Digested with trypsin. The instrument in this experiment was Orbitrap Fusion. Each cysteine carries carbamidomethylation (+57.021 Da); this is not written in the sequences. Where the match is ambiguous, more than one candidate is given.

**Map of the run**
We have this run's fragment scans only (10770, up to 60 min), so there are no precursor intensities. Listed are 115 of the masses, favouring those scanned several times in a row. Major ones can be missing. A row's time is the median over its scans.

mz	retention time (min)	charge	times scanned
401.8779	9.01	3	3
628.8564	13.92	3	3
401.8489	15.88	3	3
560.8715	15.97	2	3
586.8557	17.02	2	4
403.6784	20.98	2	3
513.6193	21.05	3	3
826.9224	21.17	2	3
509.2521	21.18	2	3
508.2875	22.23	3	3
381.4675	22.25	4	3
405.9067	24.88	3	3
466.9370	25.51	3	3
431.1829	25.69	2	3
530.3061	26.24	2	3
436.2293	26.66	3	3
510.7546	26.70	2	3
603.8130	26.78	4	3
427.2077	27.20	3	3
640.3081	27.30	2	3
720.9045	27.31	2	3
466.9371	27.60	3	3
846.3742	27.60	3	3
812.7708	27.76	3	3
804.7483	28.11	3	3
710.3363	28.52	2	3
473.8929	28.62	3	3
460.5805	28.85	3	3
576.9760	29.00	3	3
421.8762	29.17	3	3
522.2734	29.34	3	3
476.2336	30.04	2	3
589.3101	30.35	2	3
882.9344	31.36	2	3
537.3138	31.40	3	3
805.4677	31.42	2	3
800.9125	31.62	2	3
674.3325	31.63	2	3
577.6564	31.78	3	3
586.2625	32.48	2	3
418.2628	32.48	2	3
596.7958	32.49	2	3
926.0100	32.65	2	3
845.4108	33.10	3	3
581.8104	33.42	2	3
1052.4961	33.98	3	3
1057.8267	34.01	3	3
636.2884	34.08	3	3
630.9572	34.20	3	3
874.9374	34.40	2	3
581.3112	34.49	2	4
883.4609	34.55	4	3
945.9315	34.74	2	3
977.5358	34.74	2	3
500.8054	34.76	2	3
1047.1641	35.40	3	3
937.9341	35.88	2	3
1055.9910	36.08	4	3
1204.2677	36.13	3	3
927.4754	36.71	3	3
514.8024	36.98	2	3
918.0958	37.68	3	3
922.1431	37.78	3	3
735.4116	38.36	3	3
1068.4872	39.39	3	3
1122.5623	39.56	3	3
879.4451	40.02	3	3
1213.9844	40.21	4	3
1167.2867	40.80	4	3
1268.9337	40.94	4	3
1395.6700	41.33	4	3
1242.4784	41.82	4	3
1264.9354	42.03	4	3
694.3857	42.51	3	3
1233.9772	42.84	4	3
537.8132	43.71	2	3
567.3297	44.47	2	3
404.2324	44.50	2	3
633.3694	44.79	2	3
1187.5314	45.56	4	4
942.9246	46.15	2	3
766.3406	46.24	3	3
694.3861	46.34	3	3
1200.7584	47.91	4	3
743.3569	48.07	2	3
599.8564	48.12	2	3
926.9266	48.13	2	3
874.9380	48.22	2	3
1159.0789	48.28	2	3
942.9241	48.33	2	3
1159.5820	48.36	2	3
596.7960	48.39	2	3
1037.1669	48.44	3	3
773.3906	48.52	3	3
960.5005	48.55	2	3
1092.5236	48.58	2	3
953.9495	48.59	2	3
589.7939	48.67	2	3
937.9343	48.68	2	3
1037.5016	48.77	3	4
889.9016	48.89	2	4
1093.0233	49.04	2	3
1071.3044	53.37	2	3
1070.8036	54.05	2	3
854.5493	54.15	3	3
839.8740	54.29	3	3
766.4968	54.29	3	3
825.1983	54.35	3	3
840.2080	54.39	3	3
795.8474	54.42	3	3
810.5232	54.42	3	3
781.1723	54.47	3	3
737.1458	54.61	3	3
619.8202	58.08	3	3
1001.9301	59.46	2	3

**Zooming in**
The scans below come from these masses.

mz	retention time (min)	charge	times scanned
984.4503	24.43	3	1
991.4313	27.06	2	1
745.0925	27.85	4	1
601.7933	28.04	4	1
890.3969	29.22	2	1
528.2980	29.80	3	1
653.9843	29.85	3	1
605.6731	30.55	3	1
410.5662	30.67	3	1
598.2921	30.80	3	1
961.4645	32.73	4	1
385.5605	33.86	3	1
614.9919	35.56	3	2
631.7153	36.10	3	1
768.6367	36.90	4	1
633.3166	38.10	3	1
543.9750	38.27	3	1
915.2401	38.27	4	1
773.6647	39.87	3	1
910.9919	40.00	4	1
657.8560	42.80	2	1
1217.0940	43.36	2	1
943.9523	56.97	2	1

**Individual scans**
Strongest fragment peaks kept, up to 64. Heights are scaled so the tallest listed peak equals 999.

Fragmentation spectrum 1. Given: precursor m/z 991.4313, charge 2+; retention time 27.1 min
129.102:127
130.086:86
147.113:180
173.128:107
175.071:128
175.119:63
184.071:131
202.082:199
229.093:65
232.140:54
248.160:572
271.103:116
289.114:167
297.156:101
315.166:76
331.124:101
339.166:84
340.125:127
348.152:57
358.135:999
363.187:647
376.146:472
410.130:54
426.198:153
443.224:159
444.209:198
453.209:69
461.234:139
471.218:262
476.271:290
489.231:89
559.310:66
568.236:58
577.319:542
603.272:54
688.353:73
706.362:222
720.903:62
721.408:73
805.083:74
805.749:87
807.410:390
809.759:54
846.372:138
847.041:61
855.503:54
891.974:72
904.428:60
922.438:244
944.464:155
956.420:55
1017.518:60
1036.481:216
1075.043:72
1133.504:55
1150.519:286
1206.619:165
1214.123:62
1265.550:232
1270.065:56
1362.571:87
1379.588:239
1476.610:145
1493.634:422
Fragment annotation:
358.14	b4-H2O
363.19	y3
248.16	y2
577.32	y5
376.15	b4
1493.63	y13
807.41	y7
476.27	y4
1150.52	y10
471.22	b5-H2O
922.44	y8
1379.59	y12
1265.55	y11
706.36	y6
1036.48	y9
202.08	SN internal
147.11	y1
289.11	b3
1476.61	y13-NH3
461.23	a5
184.07	SN-H2O internal
175.07	b2
129.10	y1-H2O
271.10	b3-H2O
297.16	NSI-H2O internal
331.12	NDT internal
489.23	b5
1362.57	y12-NH3
130.09	y1-NH3
315.17	NSI internal
688.35	y6-H2O
559.31	y5-H2O
229.09	NN internal
904.43	y8-H2O
348.15	a4
1133.50	y10-NH3
603.27	b6
Leading candidate: SSNSINNDNNDTETLDTK
Match probability: 0.99

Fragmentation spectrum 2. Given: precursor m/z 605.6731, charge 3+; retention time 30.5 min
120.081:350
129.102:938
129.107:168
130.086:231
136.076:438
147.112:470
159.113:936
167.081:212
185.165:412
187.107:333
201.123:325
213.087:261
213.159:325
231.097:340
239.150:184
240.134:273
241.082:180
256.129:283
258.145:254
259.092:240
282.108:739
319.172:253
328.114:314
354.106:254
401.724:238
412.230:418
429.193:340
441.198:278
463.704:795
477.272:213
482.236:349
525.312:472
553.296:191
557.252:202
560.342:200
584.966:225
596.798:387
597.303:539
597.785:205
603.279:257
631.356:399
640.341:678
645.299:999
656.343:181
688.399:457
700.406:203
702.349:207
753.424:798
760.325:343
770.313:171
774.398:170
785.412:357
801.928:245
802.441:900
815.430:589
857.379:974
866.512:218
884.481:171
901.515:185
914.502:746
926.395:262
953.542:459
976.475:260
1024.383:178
Fragment annotation:
129.10	y1-H2O
802.44	y8
914.50	b8
815.43	b7
147.11	y1
688.40	y7
185.17	a2
785.41	y8-NH3
213.16	b2
258.15	y2-H2O
801.93	y15++
401.72	y8++
130.09	y1-NH3
700.41	b6
560.34	y5
901.52	y9
884.48	y9-NH3
Leading candidate: VLMKDIDVVNGAGKVEK
Match probability: 0.99

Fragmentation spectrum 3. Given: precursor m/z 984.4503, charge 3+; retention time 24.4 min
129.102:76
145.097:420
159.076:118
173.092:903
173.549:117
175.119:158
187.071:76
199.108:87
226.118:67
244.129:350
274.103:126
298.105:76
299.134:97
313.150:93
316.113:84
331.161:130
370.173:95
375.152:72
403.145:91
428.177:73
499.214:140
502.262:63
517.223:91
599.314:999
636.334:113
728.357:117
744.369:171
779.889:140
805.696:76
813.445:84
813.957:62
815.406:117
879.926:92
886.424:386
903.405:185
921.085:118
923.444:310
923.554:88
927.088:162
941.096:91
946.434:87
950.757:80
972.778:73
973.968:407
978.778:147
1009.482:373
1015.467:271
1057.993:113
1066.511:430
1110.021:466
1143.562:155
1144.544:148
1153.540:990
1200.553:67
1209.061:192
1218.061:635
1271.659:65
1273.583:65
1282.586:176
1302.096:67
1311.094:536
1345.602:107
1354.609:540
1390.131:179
Fragment annotation:
599.31	y5
1153.54	y22++
173.09	b2
1218.06	y23++
1354.61	y26++
1311.09	y25++
1110.02	y21++
1066.51	y20++
145.10	a2
973.97	y18++
886.42	y8
1009.48	y19++
244.13	b3
923.44	y17++
1015.47	y9
1209.06	y23-H2O++
903.41	y26+++
1390.13	y27++
1282.59	y24++
744.37	y13++
927.09	y27+++
175.12	y1
1143.56	y10
1144.54	y22-H2O++
978.78	precursor-NH3+++
499.21	b6-H2O
779.89	y14++
331.16	b4
274.10	SGE internal
159.08	AS internal
728.36	y6
815.41	y15++
636.33	y11++
1057.99	y20-NH3++
1345.60	y26-H2O++
370.17	b5-H2O
313.15	b4-H2O
879.93	y16++
517.22	b6
403.15	SGEE internal
199.11	PT internal
316.11	GEE internal
187.07	GE internal
298.11	GEE-H2O internal
1302.10	y25-H2O++
226.12	b3-H2O
1273.58	y24-H2O++
1271.66	y11
502.26	y4
Leading candidate: TAASGEESSNATSEAASEKKEGTEPPTER
Match probability: 0.99

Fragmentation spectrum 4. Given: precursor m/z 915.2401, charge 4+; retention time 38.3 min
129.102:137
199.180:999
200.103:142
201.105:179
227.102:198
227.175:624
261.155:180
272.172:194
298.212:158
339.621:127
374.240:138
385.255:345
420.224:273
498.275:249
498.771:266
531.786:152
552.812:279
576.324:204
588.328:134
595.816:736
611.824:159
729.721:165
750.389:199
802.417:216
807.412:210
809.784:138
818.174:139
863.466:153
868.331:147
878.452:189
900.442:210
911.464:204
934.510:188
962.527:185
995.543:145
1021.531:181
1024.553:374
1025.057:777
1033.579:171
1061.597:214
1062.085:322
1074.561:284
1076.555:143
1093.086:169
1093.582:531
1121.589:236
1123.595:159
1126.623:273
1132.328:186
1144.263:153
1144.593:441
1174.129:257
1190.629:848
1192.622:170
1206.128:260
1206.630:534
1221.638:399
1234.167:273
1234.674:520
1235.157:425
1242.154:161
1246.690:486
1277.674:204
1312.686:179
Fragment annotation:
199.18	a2
1190.63	y10
1025.06	b21++ isotope
595.82	y10++
227.18	b2
1206.63	y21++ isotope
1093.58	y9
1234.67	b25++ isotope
1246.69	b14
1144.59	y33+++ isotope
1024.55	b21++
552.81	b12++
1234.17	b25++
1126.62	y10-CH4SO
420.22	PQPP internal
1206.13	y21++
1174.13	y21-CH4SO++
576.32	PPRPQ internal
227.10	PE internal
934.51	b10
962.53	y8
261.16	y2
1312.69	y24++
1033.58	b11
1093.09	y19++
298.21	b3
863.47	b9
1144.26	y33+++
1076.56	y9-NH3
200.10	AQ internal
374.24	y3
129.10	y1-H2O
588.33	b13++
Leading candidate: LLAQVSGGHAVAAAPEPPRPQPPPQPMSLLQM[Oxidation]LNK isolated at M+1
Match probability: 0.85
Runners-up: something unlisted 0.15

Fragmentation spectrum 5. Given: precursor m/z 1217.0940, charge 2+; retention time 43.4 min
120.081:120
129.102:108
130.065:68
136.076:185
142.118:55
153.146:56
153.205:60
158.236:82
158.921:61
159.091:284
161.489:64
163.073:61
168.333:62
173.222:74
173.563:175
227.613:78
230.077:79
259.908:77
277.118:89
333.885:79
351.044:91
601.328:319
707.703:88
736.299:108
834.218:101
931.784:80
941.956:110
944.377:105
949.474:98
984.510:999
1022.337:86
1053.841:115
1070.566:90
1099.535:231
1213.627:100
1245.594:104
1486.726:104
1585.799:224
Fragment annotation:
984.51	y9
601.33	y5
1099.54	y10
120.08	imm. F
736.30	b6
277.12	b2
Leading candidate: FEVDNMIVCLIDPNTAPLSER
Match probability: 0.90

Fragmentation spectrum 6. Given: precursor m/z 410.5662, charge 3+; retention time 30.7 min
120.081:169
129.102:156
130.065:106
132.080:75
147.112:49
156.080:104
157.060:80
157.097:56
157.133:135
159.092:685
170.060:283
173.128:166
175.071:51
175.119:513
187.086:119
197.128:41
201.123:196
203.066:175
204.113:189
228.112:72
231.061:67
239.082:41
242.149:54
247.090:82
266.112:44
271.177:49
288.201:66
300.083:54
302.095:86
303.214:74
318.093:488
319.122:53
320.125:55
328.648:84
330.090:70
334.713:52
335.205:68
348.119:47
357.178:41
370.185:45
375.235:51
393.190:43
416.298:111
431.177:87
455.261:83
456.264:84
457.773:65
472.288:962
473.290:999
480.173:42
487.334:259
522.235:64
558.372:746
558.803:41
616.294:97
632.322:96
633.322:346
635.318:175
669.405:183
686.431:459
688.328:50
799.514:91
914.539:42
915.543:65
Fragment annotation:
558.37	y5
175.12	y1
318.09	SDD internal
686.43	y6
487.33	y4
201.12	b2
669.41	y6-NH3
173.13	a2
416.30	y3
799.51	y7
431.18	b4
303.21	y2
335.21	y6-NH3++
457.77	y8++
300.08	SDD-H2O internal
271.18	y5-NH3++
914.54	y8
558.80	y10++
357.18	DLQ internal
Leading candidate: LSDDLQAALKR
Match probability: 0.99

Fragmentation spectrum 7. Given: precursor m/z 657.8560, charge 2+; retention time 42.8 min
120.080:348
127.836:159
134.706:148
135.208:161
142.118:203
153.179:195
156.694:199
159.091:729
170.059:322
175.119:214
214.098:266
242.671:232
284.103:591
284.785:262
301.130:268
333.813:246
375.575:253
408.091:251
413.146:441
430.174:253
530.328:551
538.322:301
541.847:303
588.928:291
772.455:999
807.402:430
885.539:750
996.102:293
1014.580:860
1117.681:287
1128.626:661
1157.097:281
Fragment annotation:
772.46	y6
1014.58	y8
885.54	y7
159.09	imm. W
1128.63	y9
284.10	b2-NH3
530.33	y4
413.15	b3-NH3
301.13	b2
430.17	b3
175.12	y1
Leading candidate: WNELLELLER
Match probability: 0.99

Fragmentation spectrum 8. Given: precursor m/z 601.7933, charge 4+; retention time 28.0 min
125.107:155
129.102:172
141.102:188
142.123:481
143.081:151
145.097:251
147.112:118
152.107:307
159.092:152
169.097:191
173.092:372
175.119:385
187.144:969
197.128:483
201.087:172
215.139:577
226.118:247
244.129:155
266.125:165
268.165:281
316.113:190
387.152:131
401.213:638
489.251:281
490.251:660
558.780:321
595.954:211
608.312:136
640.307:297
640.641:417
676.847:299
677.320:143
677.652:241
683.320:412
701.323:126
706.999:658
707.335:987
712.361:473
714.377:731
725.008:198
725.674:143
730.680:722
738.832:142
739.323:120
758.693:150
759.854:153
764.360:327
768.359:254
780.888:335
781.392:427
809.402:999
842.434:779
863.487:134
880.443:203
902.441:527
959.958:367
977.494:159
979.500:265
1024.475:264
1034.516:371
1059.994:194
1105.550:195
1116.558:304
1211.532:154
Fragment annotation:
809.40	y14++
707.34	y18+++ isotope
187.14	a2
842.43	y7
714.38	y6
730.68	y19+++
490.25	y8++
707.00	y18+++
401.21	y3
215.14	b2
902.44	b16++
197.13	b2-H2O
712.36	y12++
781.39	y13++ isotope
640.64	y16+++ isotope
683.32	y17+++
175.12	y1
173.09	TA internal
959.96	y16++
780.89	y13++
764.36	y20+++
558.78	y9++
1116.56	y9
676.85	y11++
640.31	y16+++
268.17	b3-H2O
979.50	y8
1024.48	y17++
145.10	TA-CO internal
226.12	TAA-H2O internal
1059.99	y18++
316.11	AED internal
201.09	AE internal
266.13	HQ internal
244.13	TAA internal
159.09	imm. W
143.08	AA internal
608.31	y10++
387.15	AAED internal
Leading candidate: LTAAEDWGHAHVHHQLAEPER
Match probability: 0.99

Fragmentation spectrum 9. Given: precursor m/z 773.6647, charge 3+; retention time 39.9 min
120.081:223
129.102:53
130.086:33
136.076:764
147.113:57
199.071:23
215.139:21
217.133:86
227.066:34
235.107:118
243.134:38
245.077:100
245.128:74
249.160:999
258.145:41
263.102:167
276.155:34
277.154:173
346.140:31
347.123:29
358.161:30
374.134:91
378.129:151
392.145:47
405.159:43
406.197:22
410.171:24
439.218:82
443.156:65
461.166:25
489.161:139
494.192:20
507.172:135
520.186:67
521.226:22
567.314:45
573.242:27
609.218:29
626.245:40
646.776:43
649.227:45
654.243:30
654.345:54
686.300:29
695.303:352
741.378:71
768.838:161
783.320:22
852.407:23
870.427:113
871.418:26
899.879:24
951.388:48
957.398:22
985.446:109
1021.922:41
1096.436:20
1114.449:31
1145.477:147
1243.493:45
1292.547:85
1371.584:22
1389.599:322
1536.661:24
Fragment annotation:
249.16	a2
136.08	imm. Y
695.30	y11++
1389.60	y11
120.08	imm. F
277.15	b2
263.10	DF internal
768.84	y12++
378.13	DFD internal
1145.48	y9
507.17	EDFD internal
235.11	DF-CO internal
870.43	y7
985.45	y8
245.08	ED internal
374.13	EDF-H2O internal
217.13	FP-CO internal
1292.55	y10
439.22	y3
245.13	FP internal
741.38	y6
520.19	PFCD internal
147.11	y1
654.35	y5
129.10	y1-H2O
392.15	EDF internal
649.23	PFCDE internal
567.31	y4
405.16	PFC internal
646.78	y10++
1021.92	y16++
258.15	y2-H2O
243.13	IE internal
276.16	y2
227.07	ED-H2O internal
130.09	y1-NH3
358.16	IED internal
686.30	y11-H2O++
573.24	y9++
1536.66	y12
899.88	y14++
410.17	FDF internal
852.41	y7-H2O
521.23	b4
957.40	y15++
406.20	b3
783.32	b6
1371.58	y11-H2O
215.14	IE-CO internal
Leading candidate: YIEDFDFPFCDESSKYEK
Match probability: 0.99

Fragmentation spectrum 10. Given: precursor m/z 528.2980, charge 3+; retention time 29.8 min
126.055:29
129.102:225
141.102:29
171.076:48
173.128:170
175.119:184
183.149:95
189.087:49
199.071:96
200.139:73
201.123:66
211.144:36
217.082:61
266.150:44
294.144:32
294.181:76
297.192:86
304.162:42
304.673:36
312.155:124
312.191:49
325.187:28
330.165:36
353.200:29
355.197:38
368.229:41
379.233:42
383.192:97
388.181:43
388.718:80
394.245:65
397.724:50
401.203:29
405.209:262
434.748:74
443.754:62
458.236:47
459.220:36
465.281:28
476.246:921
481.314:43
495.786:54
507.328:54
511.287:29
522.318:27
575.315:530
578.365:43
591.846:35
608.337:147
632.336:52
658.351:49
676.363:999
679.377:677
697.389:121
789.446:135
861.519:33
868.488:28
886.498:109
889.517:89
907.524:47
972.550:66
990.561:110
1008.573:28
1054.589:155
Fragment annotation:
676.36	y6
679.38	b7-H2O
575.32	y5
129.10	y1-H2O
173.13	SI-CO internal
789.45	y7
697.39	b7
990.56	b10-H2O
886.50	y8
183.15	IP-CO internal
889.52	b9-H2O
294.18	PLT-H2O internal
434.75	y8-H2O++
201.12	SI internal
443.75	y8++
312.19	PLT internal
658.35	y6-H2O
907.52	b9
355.20	b4-H2O
211.14	IP internal
401.20	LTEG internal
325.19	NIP internal
868.49	y8-H2O
1008.57	b10
Leading candidate: ASITNIPPLTEGNKK
Match probability: 0.90

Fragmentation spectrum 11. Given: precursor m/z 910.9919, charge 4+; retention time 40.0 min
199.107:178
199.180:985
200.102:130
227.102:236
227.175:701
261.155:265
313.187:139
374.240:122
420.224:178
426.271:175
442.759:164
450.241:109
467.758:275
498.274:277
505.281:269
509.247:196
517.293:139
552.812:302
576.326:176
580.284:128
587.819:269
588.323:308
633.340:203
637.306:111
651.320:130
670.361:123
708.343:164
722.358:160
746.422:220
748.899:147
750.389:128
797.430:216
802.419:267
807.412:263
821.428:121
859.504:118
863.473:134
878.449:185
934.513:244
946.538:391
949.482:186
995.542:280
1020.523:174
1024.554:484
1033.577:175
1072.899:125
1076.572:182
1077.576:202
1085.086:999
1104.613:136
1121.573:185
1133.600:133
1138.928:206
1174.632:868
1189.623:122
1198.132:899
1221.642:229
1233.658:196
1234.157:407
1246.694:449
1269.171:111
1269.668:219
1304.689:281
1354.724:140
Fragment annotation:
1085.09	y19++
199.18	a2
1198.13	y21++
1174.63	y10
227.18	b2
1024.55	b21++
1246.69	b14
1234.16	b25++
946.54	y8
588.32	b13++
552.81	b12++
1304.69	y24++
467.76	b10++
587.82	y10++
505.28	y4
261.16	y2
934.51	b10
227.10	PE internal
746.42	y6
1269.67	y23++ isotope
797.43	y14++
1138.93	y33+++
633.34	y5
1077.58	y9
1233.66	y22++
1076.57	y19-NH3++
199.11	PE-CO internal
420.22	PQPP internal
576.33	PPRPQ internal
1033.58	b11
426.27	b4
748.90	y13++
313.19	LAQ internal
517.29	b11++
1104.61	b12
863.47	b9
200.10	AQ internal
670.36	PMSLLQ internal
1189.62	y21-NH3++
374.24	y3
859.50	y7
1269.17	y23++
Leading candidate: LLAQVSGGHAVAAAPEPPRPQPPPQPMSLLQMLNK
Match probability: 0.99

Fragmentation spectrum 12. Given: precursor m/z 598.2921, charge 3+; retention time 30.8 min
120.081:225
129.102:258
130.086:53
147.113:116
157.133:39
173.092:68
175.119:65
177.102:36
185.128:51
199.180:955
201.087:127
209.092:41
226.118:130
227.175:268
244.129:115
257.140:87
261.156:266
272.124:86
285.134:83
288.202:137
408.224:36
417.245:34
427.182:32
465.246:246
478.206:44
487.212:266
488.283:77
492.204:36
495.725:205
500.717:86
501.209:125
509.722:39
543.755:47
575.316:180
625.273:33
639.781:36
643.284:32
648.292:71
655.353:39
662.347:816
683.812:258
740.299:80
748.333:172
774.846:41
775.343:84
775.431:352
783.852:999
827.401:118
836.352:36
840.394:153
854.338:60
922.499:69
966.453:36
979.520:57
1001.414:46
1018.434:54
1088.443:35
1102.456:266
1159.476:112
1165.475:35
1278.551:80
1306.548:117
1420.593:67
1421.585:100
Fragment annotation:
662.35	y6
775.43	y7
120.08	imm. F
575.32	y5
288.20	y2
501.21	b9-NH3++
257.14	a2
500.72	b9-H2O++
285.13	b2
488.28	y4
922.50	y8
175.12	y1
854.34	b8-NH3
979.52	y9
1018.43	b9
1001.41	b9-NH3
509.72	b9++
417.25	y3
625.27	b5-H2O
427.18	b8-H2O++
643.28	b5
Leading candidate: HFDKDGNGFISSAELR
Match probability: 0.99

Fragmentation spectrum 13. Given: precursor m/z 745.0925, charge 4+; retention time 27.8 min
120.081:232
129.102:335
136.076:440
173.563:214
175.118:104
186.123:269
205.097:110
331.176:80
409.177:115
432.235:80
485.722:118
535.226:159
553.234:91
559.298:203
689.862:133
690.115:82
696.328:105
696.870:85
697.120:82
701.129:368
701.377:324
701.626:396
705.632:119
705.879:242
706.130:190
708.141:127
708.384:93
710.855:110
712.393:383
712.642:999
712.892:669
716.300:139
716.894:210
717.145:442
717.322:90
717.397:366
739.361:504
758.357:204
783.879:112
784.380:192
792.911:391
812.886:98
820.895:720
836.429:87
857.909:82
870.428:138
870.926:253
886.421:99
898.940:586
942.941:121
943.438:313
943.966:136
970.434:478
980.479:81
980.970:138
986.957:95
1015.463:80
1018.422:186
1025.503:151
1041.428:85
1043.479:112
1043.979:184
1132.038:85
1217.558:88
Fragment annotation:
820.90	y14++
898.94	y16++
739.36	y13++
136.08	imm. Y
870.93	y15++ isotope
559.30	y9++
1018.42	b9
535.23	b5-H2O
716.30	b6
870.43	y15++
409.18	b7++
710.86	y12++
175.12	y1
553.23	b5
980.48	y17++
Leading candidate: HDNSVYTSNYGVYGSTDMSSQRKPQR
Match probability: 0.90

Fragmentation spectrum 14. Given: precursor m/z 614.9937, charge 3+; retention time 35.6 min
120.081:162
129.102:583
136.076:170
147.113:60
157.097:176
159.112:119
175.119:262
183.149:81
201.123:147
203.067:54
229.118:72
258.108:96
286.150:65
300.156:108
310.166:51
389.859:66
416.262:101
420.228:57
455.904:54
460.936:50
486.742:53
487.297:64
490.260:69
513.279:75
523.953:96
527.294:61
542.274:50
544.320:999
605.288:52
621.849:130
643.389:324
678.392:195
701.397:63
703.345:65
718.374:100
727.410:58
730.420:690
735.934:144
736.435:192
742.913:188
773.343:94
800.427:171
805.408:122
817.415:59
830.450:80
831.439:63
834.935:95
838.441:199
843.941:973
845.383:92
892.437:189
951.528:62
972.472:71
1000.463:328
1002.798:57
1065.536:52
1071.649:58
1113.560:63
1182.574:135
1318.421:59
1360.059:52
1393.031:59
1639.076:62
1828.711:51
Fragment annotation:
544.32	y5
843.94	y16++
730.42	y7
129.10	a2
1000.46	b10
643.39	y6
175.12	y1
678.39	y13++
742.91	y14++
157.10	b2
800.43	y15++
201.12	IS internal
1182.57	b12-H2O
621.85	y12++
300.16	ELG internal
416.26	y3
834.94	b17++
972.47	a10
286.15	y2-NH3
487.30	y4
1113.56	b11
527.29	y5-NH3
203.07	SD internal
Leading candidate: GVSDELGRDAISVGALQR
Match probability: 0.99

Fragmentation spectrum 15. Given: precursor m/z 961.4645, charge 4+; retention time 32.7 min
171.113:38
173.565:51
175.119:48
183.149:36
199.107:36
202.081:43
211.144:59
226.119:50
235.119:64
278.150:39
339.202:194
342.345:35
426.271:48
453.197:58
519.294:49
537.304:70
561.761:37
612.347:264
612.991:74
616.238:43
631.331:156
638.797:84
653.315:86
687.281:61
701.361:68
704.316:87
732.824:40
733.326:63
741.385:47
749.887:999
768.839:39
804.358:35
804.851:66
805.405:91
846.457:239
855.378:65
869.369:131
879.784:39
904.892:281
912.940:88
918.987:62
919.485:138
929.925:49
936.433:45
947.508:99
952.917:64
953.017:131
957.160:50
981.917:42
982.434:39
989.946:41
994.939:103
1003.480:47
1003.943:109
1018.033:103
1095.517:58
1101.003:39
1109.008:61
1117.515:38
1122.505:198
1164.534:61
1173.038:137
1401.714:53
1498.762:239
Fragment annotation:
749.89	y14++
904.89	b17++
612.35	y6
846.46	y8
1498.76	y14
1122.51	b9
339.20	PLQ internal
1173.04	b22++
869.37	b16++
1003.94	b19++
1018.03	y19++
994.94	b19-H2O++
947.51	y9
805.41	y15-NH3++
704.32	b12++
653.32	PPEEVT internal
638.80	b11++
612.99	y17+++
537.30	PTPLQ internal
701.36	y13++
804.85	b15++
235.12	PH internal
733.33	b13++ isotope
918.99	y17++
1164.53	b22-NH3++
1109.01	b21++
211.14	PL internal
453.20	PPEE internal
1401.71	y13
226.12	PQ internal
175.12	y1
936.43	b8
202.08	b2
732.82	b13++
171.11	PT-CO internal
561.76	b9++
199.11	PT internal
183.15	PL-CO internal
Leading candidate: SNPQHRESWPGMGSGEAPTPLQPPEEVTPHPATPAR
Match probability: 0.90

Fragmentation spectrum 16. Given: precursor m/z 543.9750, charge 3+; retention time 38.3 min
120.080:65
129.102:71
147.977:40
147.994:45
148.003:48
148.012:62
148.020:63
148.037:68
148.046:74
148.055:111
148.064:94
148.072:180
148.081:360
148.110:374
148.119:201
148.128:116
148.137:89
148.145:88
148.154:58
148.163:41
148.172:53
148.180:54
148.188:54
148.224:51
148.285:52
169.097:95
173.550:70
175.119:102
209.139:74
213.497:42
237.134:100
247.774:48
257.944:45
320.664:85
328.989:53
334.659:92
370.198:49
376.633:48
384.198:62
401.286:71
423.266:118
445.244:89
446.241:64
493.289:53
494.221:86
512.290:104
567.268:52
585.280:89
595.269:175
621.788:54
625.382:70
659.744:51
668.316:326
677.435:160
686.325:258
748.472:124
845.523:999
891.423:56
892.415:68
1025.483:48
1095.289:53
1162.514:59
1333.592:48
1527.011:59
Fragment annotation:
845.52	y7
668.32	b6-H2O
686.33	b6
677.44	y5
748.47	y6
423.27	y7++
175.12	y1
237.13	b2
334.66	b6-H2O++
445.24	PAYL internal
585.28	b5
209.14	a2
401.29	y3
120.08	imm. F
384.20	b3
567.27	b5-H2O
Leading candidate: HVFSNTVPAYLLIR
Match probability: 0.99

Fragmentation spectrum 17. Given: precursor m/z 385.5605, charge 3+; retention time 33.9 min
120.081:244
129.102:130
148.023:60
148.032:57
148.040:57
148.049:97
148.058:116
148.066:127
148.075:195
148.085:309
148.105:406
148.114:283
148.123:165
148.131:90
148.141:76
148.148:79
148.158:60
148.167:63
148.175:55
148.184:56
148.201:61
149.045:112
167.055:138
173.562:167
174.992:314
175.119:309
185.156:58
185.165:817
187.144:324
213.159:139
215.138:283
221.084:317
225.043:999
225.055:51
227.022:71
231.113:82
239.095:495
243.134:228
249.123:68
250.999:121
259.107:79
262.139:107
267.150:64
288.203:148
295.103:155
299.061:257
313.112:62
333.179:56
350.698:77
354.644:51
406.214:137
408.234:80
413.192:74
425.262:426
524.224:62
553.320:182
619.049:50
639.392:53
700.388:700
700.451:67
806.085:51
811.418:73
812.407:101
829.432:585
Fragment annotation:
185.17	a2
700.39	y5
829.43	y6
425.26	y3
175.12	y1
120.08	imm. F
553.32	y4
288.20	y2
213.16	b2
406.21	y6-H2O++
812.41	y6-NH3
408.23	y3-NH3
350.70	y5++
413.19	FQH internal
811.42	y6-H2O
Leading candidate: LVIEFQHLR
Match probability: 0.99

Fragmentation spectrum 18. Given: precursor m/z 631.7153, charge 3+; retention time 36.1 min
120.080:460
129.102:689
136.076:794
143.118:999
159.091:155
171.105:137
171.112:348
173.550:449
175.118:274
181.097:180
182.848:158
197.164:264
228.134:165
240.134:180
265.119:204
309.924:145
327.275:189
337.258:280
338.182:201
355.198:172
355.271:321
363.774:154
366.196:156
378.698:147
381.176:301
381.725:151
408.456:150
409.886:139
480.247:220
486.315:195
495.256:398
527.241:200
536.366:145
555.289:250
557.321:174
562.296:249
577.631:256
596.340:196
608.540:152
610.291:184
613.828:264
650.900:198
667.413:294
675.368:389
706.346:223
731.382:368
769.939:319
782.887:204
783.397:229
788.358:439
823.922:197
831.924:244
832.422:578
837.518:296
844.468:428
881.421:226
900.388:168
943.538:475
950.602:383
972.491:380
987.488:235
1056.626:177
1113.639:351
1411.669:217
Fragment annotation:
136.08	imm. Y
129.10	y1-H2O
943.54	y8
844.47	y7
495.26	y4
950.60	b9
731.38	y6
1113.64	y10
355.27	b3
769.94	y14++
837.52	b8
667.41	b6
337.26	b3-H2O
596.34	PTNLGI internal
327.28	a3
1056.63	y9
557.32	y10++
366.20	y6++
Leading candidate: KLIPTNLGIVLVHGYQK
Match probability: 0.99

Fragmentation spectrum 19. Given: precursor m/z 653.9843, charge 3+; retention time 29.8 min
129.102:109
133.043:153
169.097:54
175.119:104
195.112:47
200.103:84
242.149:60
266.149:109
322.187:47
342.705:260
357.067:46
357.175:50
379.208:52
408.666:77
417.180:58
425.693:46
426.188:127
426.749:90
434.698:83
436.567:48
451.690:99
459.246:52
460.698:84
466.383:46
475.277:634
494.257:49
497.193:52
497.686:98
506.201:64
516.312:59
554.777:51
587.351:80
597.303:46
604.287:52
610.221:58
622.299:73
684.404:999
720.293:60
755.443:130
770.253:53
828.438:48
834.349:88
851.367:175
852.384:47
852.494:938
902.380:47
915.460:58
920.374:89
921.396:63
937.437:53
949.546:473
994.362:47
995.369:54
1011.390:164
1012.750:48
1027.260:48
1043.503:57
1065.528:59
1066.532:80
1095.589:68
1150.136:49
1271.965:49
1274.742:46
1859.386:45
Fragment annotation:
684.40	y6
852.49	y8
475.28	y9++
949.55	y9
342.71	y6++
851.37	b7
1011.39	b8
133.04	imm. C(cam)
755.44	y7
426.19	b7++
266.15	PPA internal
175.12	y1
497.69	b8-NH3++
426.75	y8++
587.35	y5
622.30	b5
506.20	b8++
720.29	b6-NH3
242.15	b2
516.31	y4
417.18	b7-H2O++
169.10	PA internal
995.37	b8-NH3 isotope
379.21	b3
497.19	b8-H2O++
604.29	b5-H2O
994.36	b8-NH3
195.11	PP internal
Leading candidate: QIHNEDNCPPAPAEVLR
Match probability: 0.99

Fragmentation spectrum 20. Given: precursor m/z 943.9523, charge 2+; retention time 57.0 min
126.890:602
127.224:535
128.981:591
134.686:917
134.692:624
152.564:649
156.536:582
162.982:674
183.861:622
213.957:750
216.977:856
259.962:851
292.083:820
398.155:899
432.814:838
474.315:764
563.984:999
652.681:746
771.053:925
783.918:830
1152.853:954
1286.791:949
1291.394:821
Fragment annotation:
292.08	b2
Leading candidate: MCWELRTSTIVMMTK
Match probability: 0.25
Runners-up: something unlisted 0.75

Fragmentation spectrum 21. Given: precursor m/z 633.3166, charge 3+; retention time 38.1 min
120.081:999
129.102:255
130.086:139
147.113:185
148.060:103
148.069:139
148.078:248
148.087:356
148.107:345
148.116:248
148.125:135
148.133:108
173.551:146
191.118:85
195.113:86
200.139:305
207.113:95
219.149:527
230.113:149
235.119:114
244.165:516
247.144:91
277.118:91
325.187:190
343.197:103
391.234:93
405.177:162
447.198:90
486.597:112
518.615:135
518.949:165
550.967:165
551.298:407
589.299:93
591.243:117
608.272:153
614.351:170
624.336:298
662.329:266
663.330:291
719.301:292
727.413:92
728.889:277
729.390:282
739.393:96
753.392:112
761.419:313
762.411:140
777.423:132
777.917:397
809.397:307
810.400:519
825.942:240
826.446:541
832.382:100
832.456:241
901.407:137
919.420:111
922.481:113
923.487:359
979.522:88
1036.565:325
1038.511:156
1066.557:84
Fragment annotation:
120.08	imm. F
244.17	y2
761.42	y6
719.30	b6
129.10	y1-H2O
832.46	y7
147.11	y1
614.35	y5
405.18	FEQ internal
130.09	y1-NH3
901.41	b8-H2O
591.24	b5
919.42	b8
832.38	b7
979.52	y8
1066.56	y9
Leading candidate: KMSDEQLSFAFEQIPK
Match probability: 0.99

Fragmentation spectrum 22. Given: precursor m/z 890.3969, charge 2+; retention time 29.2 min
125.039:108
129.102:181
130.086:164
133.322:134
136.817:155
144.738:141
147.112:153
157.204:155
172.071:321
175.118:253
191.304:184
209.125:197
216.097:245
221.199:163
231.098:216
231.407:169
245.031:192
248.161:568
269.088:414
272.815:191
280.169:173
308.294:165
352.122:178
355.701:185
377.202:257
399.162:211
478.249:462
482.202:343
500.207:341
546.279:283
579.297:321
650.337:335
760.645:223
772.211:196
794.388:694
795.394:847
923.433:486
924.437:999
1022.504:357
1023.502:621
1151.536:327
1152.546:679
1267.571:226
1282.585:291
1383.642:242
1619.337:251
Fragment annotation:
794.39	y8
248.16	y2
923.43	y9
478.25	y4
1022.50	y10
482.20	b5-H2O
500.21	b5
650.34	y6
1151.54	y11
579.30	y5
377.20	y3
216.10	GSA internal
399.16	b4
129.10	y1-H2O
130.09	y1-NH3
147.11	y1
Leading candidate: [Acetyl]-AGNNTEEVEGSATTETK
Match probability: 0.99

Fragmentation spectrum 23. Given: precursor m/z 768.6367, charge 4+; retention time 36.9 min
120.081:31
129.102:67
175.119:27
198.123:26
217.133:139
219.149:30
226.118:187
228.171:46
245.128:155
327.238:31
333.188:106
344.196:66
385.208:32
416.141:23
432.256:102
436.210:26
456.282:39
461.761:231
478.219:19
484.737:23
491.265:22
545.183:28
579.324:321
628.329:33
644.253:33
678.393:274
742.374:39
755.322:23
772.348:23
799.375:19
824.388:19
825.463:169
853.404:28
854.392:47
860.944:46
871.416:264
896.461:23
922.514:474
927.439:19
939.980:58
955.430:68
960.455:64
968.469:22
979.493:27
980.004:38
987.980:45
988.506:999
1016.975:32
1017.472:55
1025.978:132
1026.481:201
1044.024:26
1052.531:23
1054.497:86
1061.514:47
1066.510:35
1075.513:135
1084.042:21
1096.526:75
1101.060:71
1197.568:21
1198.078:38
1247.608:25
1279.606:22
Fragment annotation:
988.51	y18++
922.51	y8
579.32	y5
678.39	y6
871.42	b8
461.76	y8++
1026.48	b19++ isotope
226.12	PQ internal
825.46	y7
245.13	PF internal
217.13	PF-CO internal
1075.51	b20++
1025.98	b19++
333.19	y3
432.26	y4
1096.53	b10
1101.06	y20++
344.20	VPF internal
960.46	b18++
939.98	y17++
1017.47	b19-NH3++
854.39	b8-NH3
228.17	b2
860.94	y15++
742.37	b7
456.28	b4
1198.08	b22++ isotope
1066.51	b20-H2O++
628.33	b6
1016.98	b19-H2O++
327.24	b3
120.08	imm. F
853.40	b8-H2O
175.12	y1
979.49	y18-H2O++
436.21	b8++
198.12	PQ-CO internal
1044.02	y19-NH3++
416.14	EGDN internal
484.74	b9++
1052.53	y19++
896.46	y16++
491.27	PFVF internal
968.47	b9
1197.57	b22++
Leading candidate: VKVEGDNEPQPSAPREEGMVPFVFVGTR
Match probability: 0.99

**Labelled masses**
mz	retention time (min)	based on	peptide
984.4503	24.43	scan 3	TAASGEESSNATSEAASEKKEGTEPPTER
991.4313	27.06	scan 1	SSNSINNDNNDTETLDTK
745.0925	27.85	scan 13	HDNSVYTSNYGVYGSTDMSSQRKPQR
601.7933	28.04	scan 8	LTAAEDWGHAHVHHQLAEPER
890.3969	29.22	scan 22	[Acetyl]-AGNNTEEVEGSATTETK
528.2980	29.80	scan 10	ASITNIPPLTEGNKK
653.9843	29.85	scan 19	QIHNEDNCPPAPAEVLR
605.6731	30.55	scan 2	VLMKDIDVVNGAGKVEK
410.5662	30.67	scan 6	LSDDLQAALKR
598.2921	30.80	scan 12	HFDKDGNGFISSAELR
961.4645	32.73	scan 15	SNPQHRESWPGMGSGEAPTPLQPPEEVTPHPATPAR
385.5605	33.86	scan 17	LVIEFQHLR
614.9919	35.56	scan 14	GVSDELGRDAISVGALQR
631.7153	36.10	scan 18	KLIPTNLGIVLVHGYQK
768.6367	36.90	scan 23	VKVEGDNEPQPSAPREEGMVPFVFVGTR
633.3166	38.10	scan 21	KMSDEQLSFAFEQIPK
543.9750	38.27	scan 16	HVFSNTVPAYLLIR
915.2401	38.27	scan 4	LLAQVSGGHAVAAAPEPPRPQPPPQPMSLLQM[Oxidation]LNK isolated at M+1
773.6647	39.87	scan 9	YIEDFDFPFCDESSKYEK
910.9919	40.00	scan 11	LLAQVSGGHAVAAAPEPPRPQPPPQPMSLLQMLNK
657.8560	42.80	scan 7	WNELLELLER
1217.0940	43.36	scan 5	FEVDNMIVCLIDPNTAPLSER
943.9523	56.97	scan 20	MCWELRTSTIVMMTK (only a guess)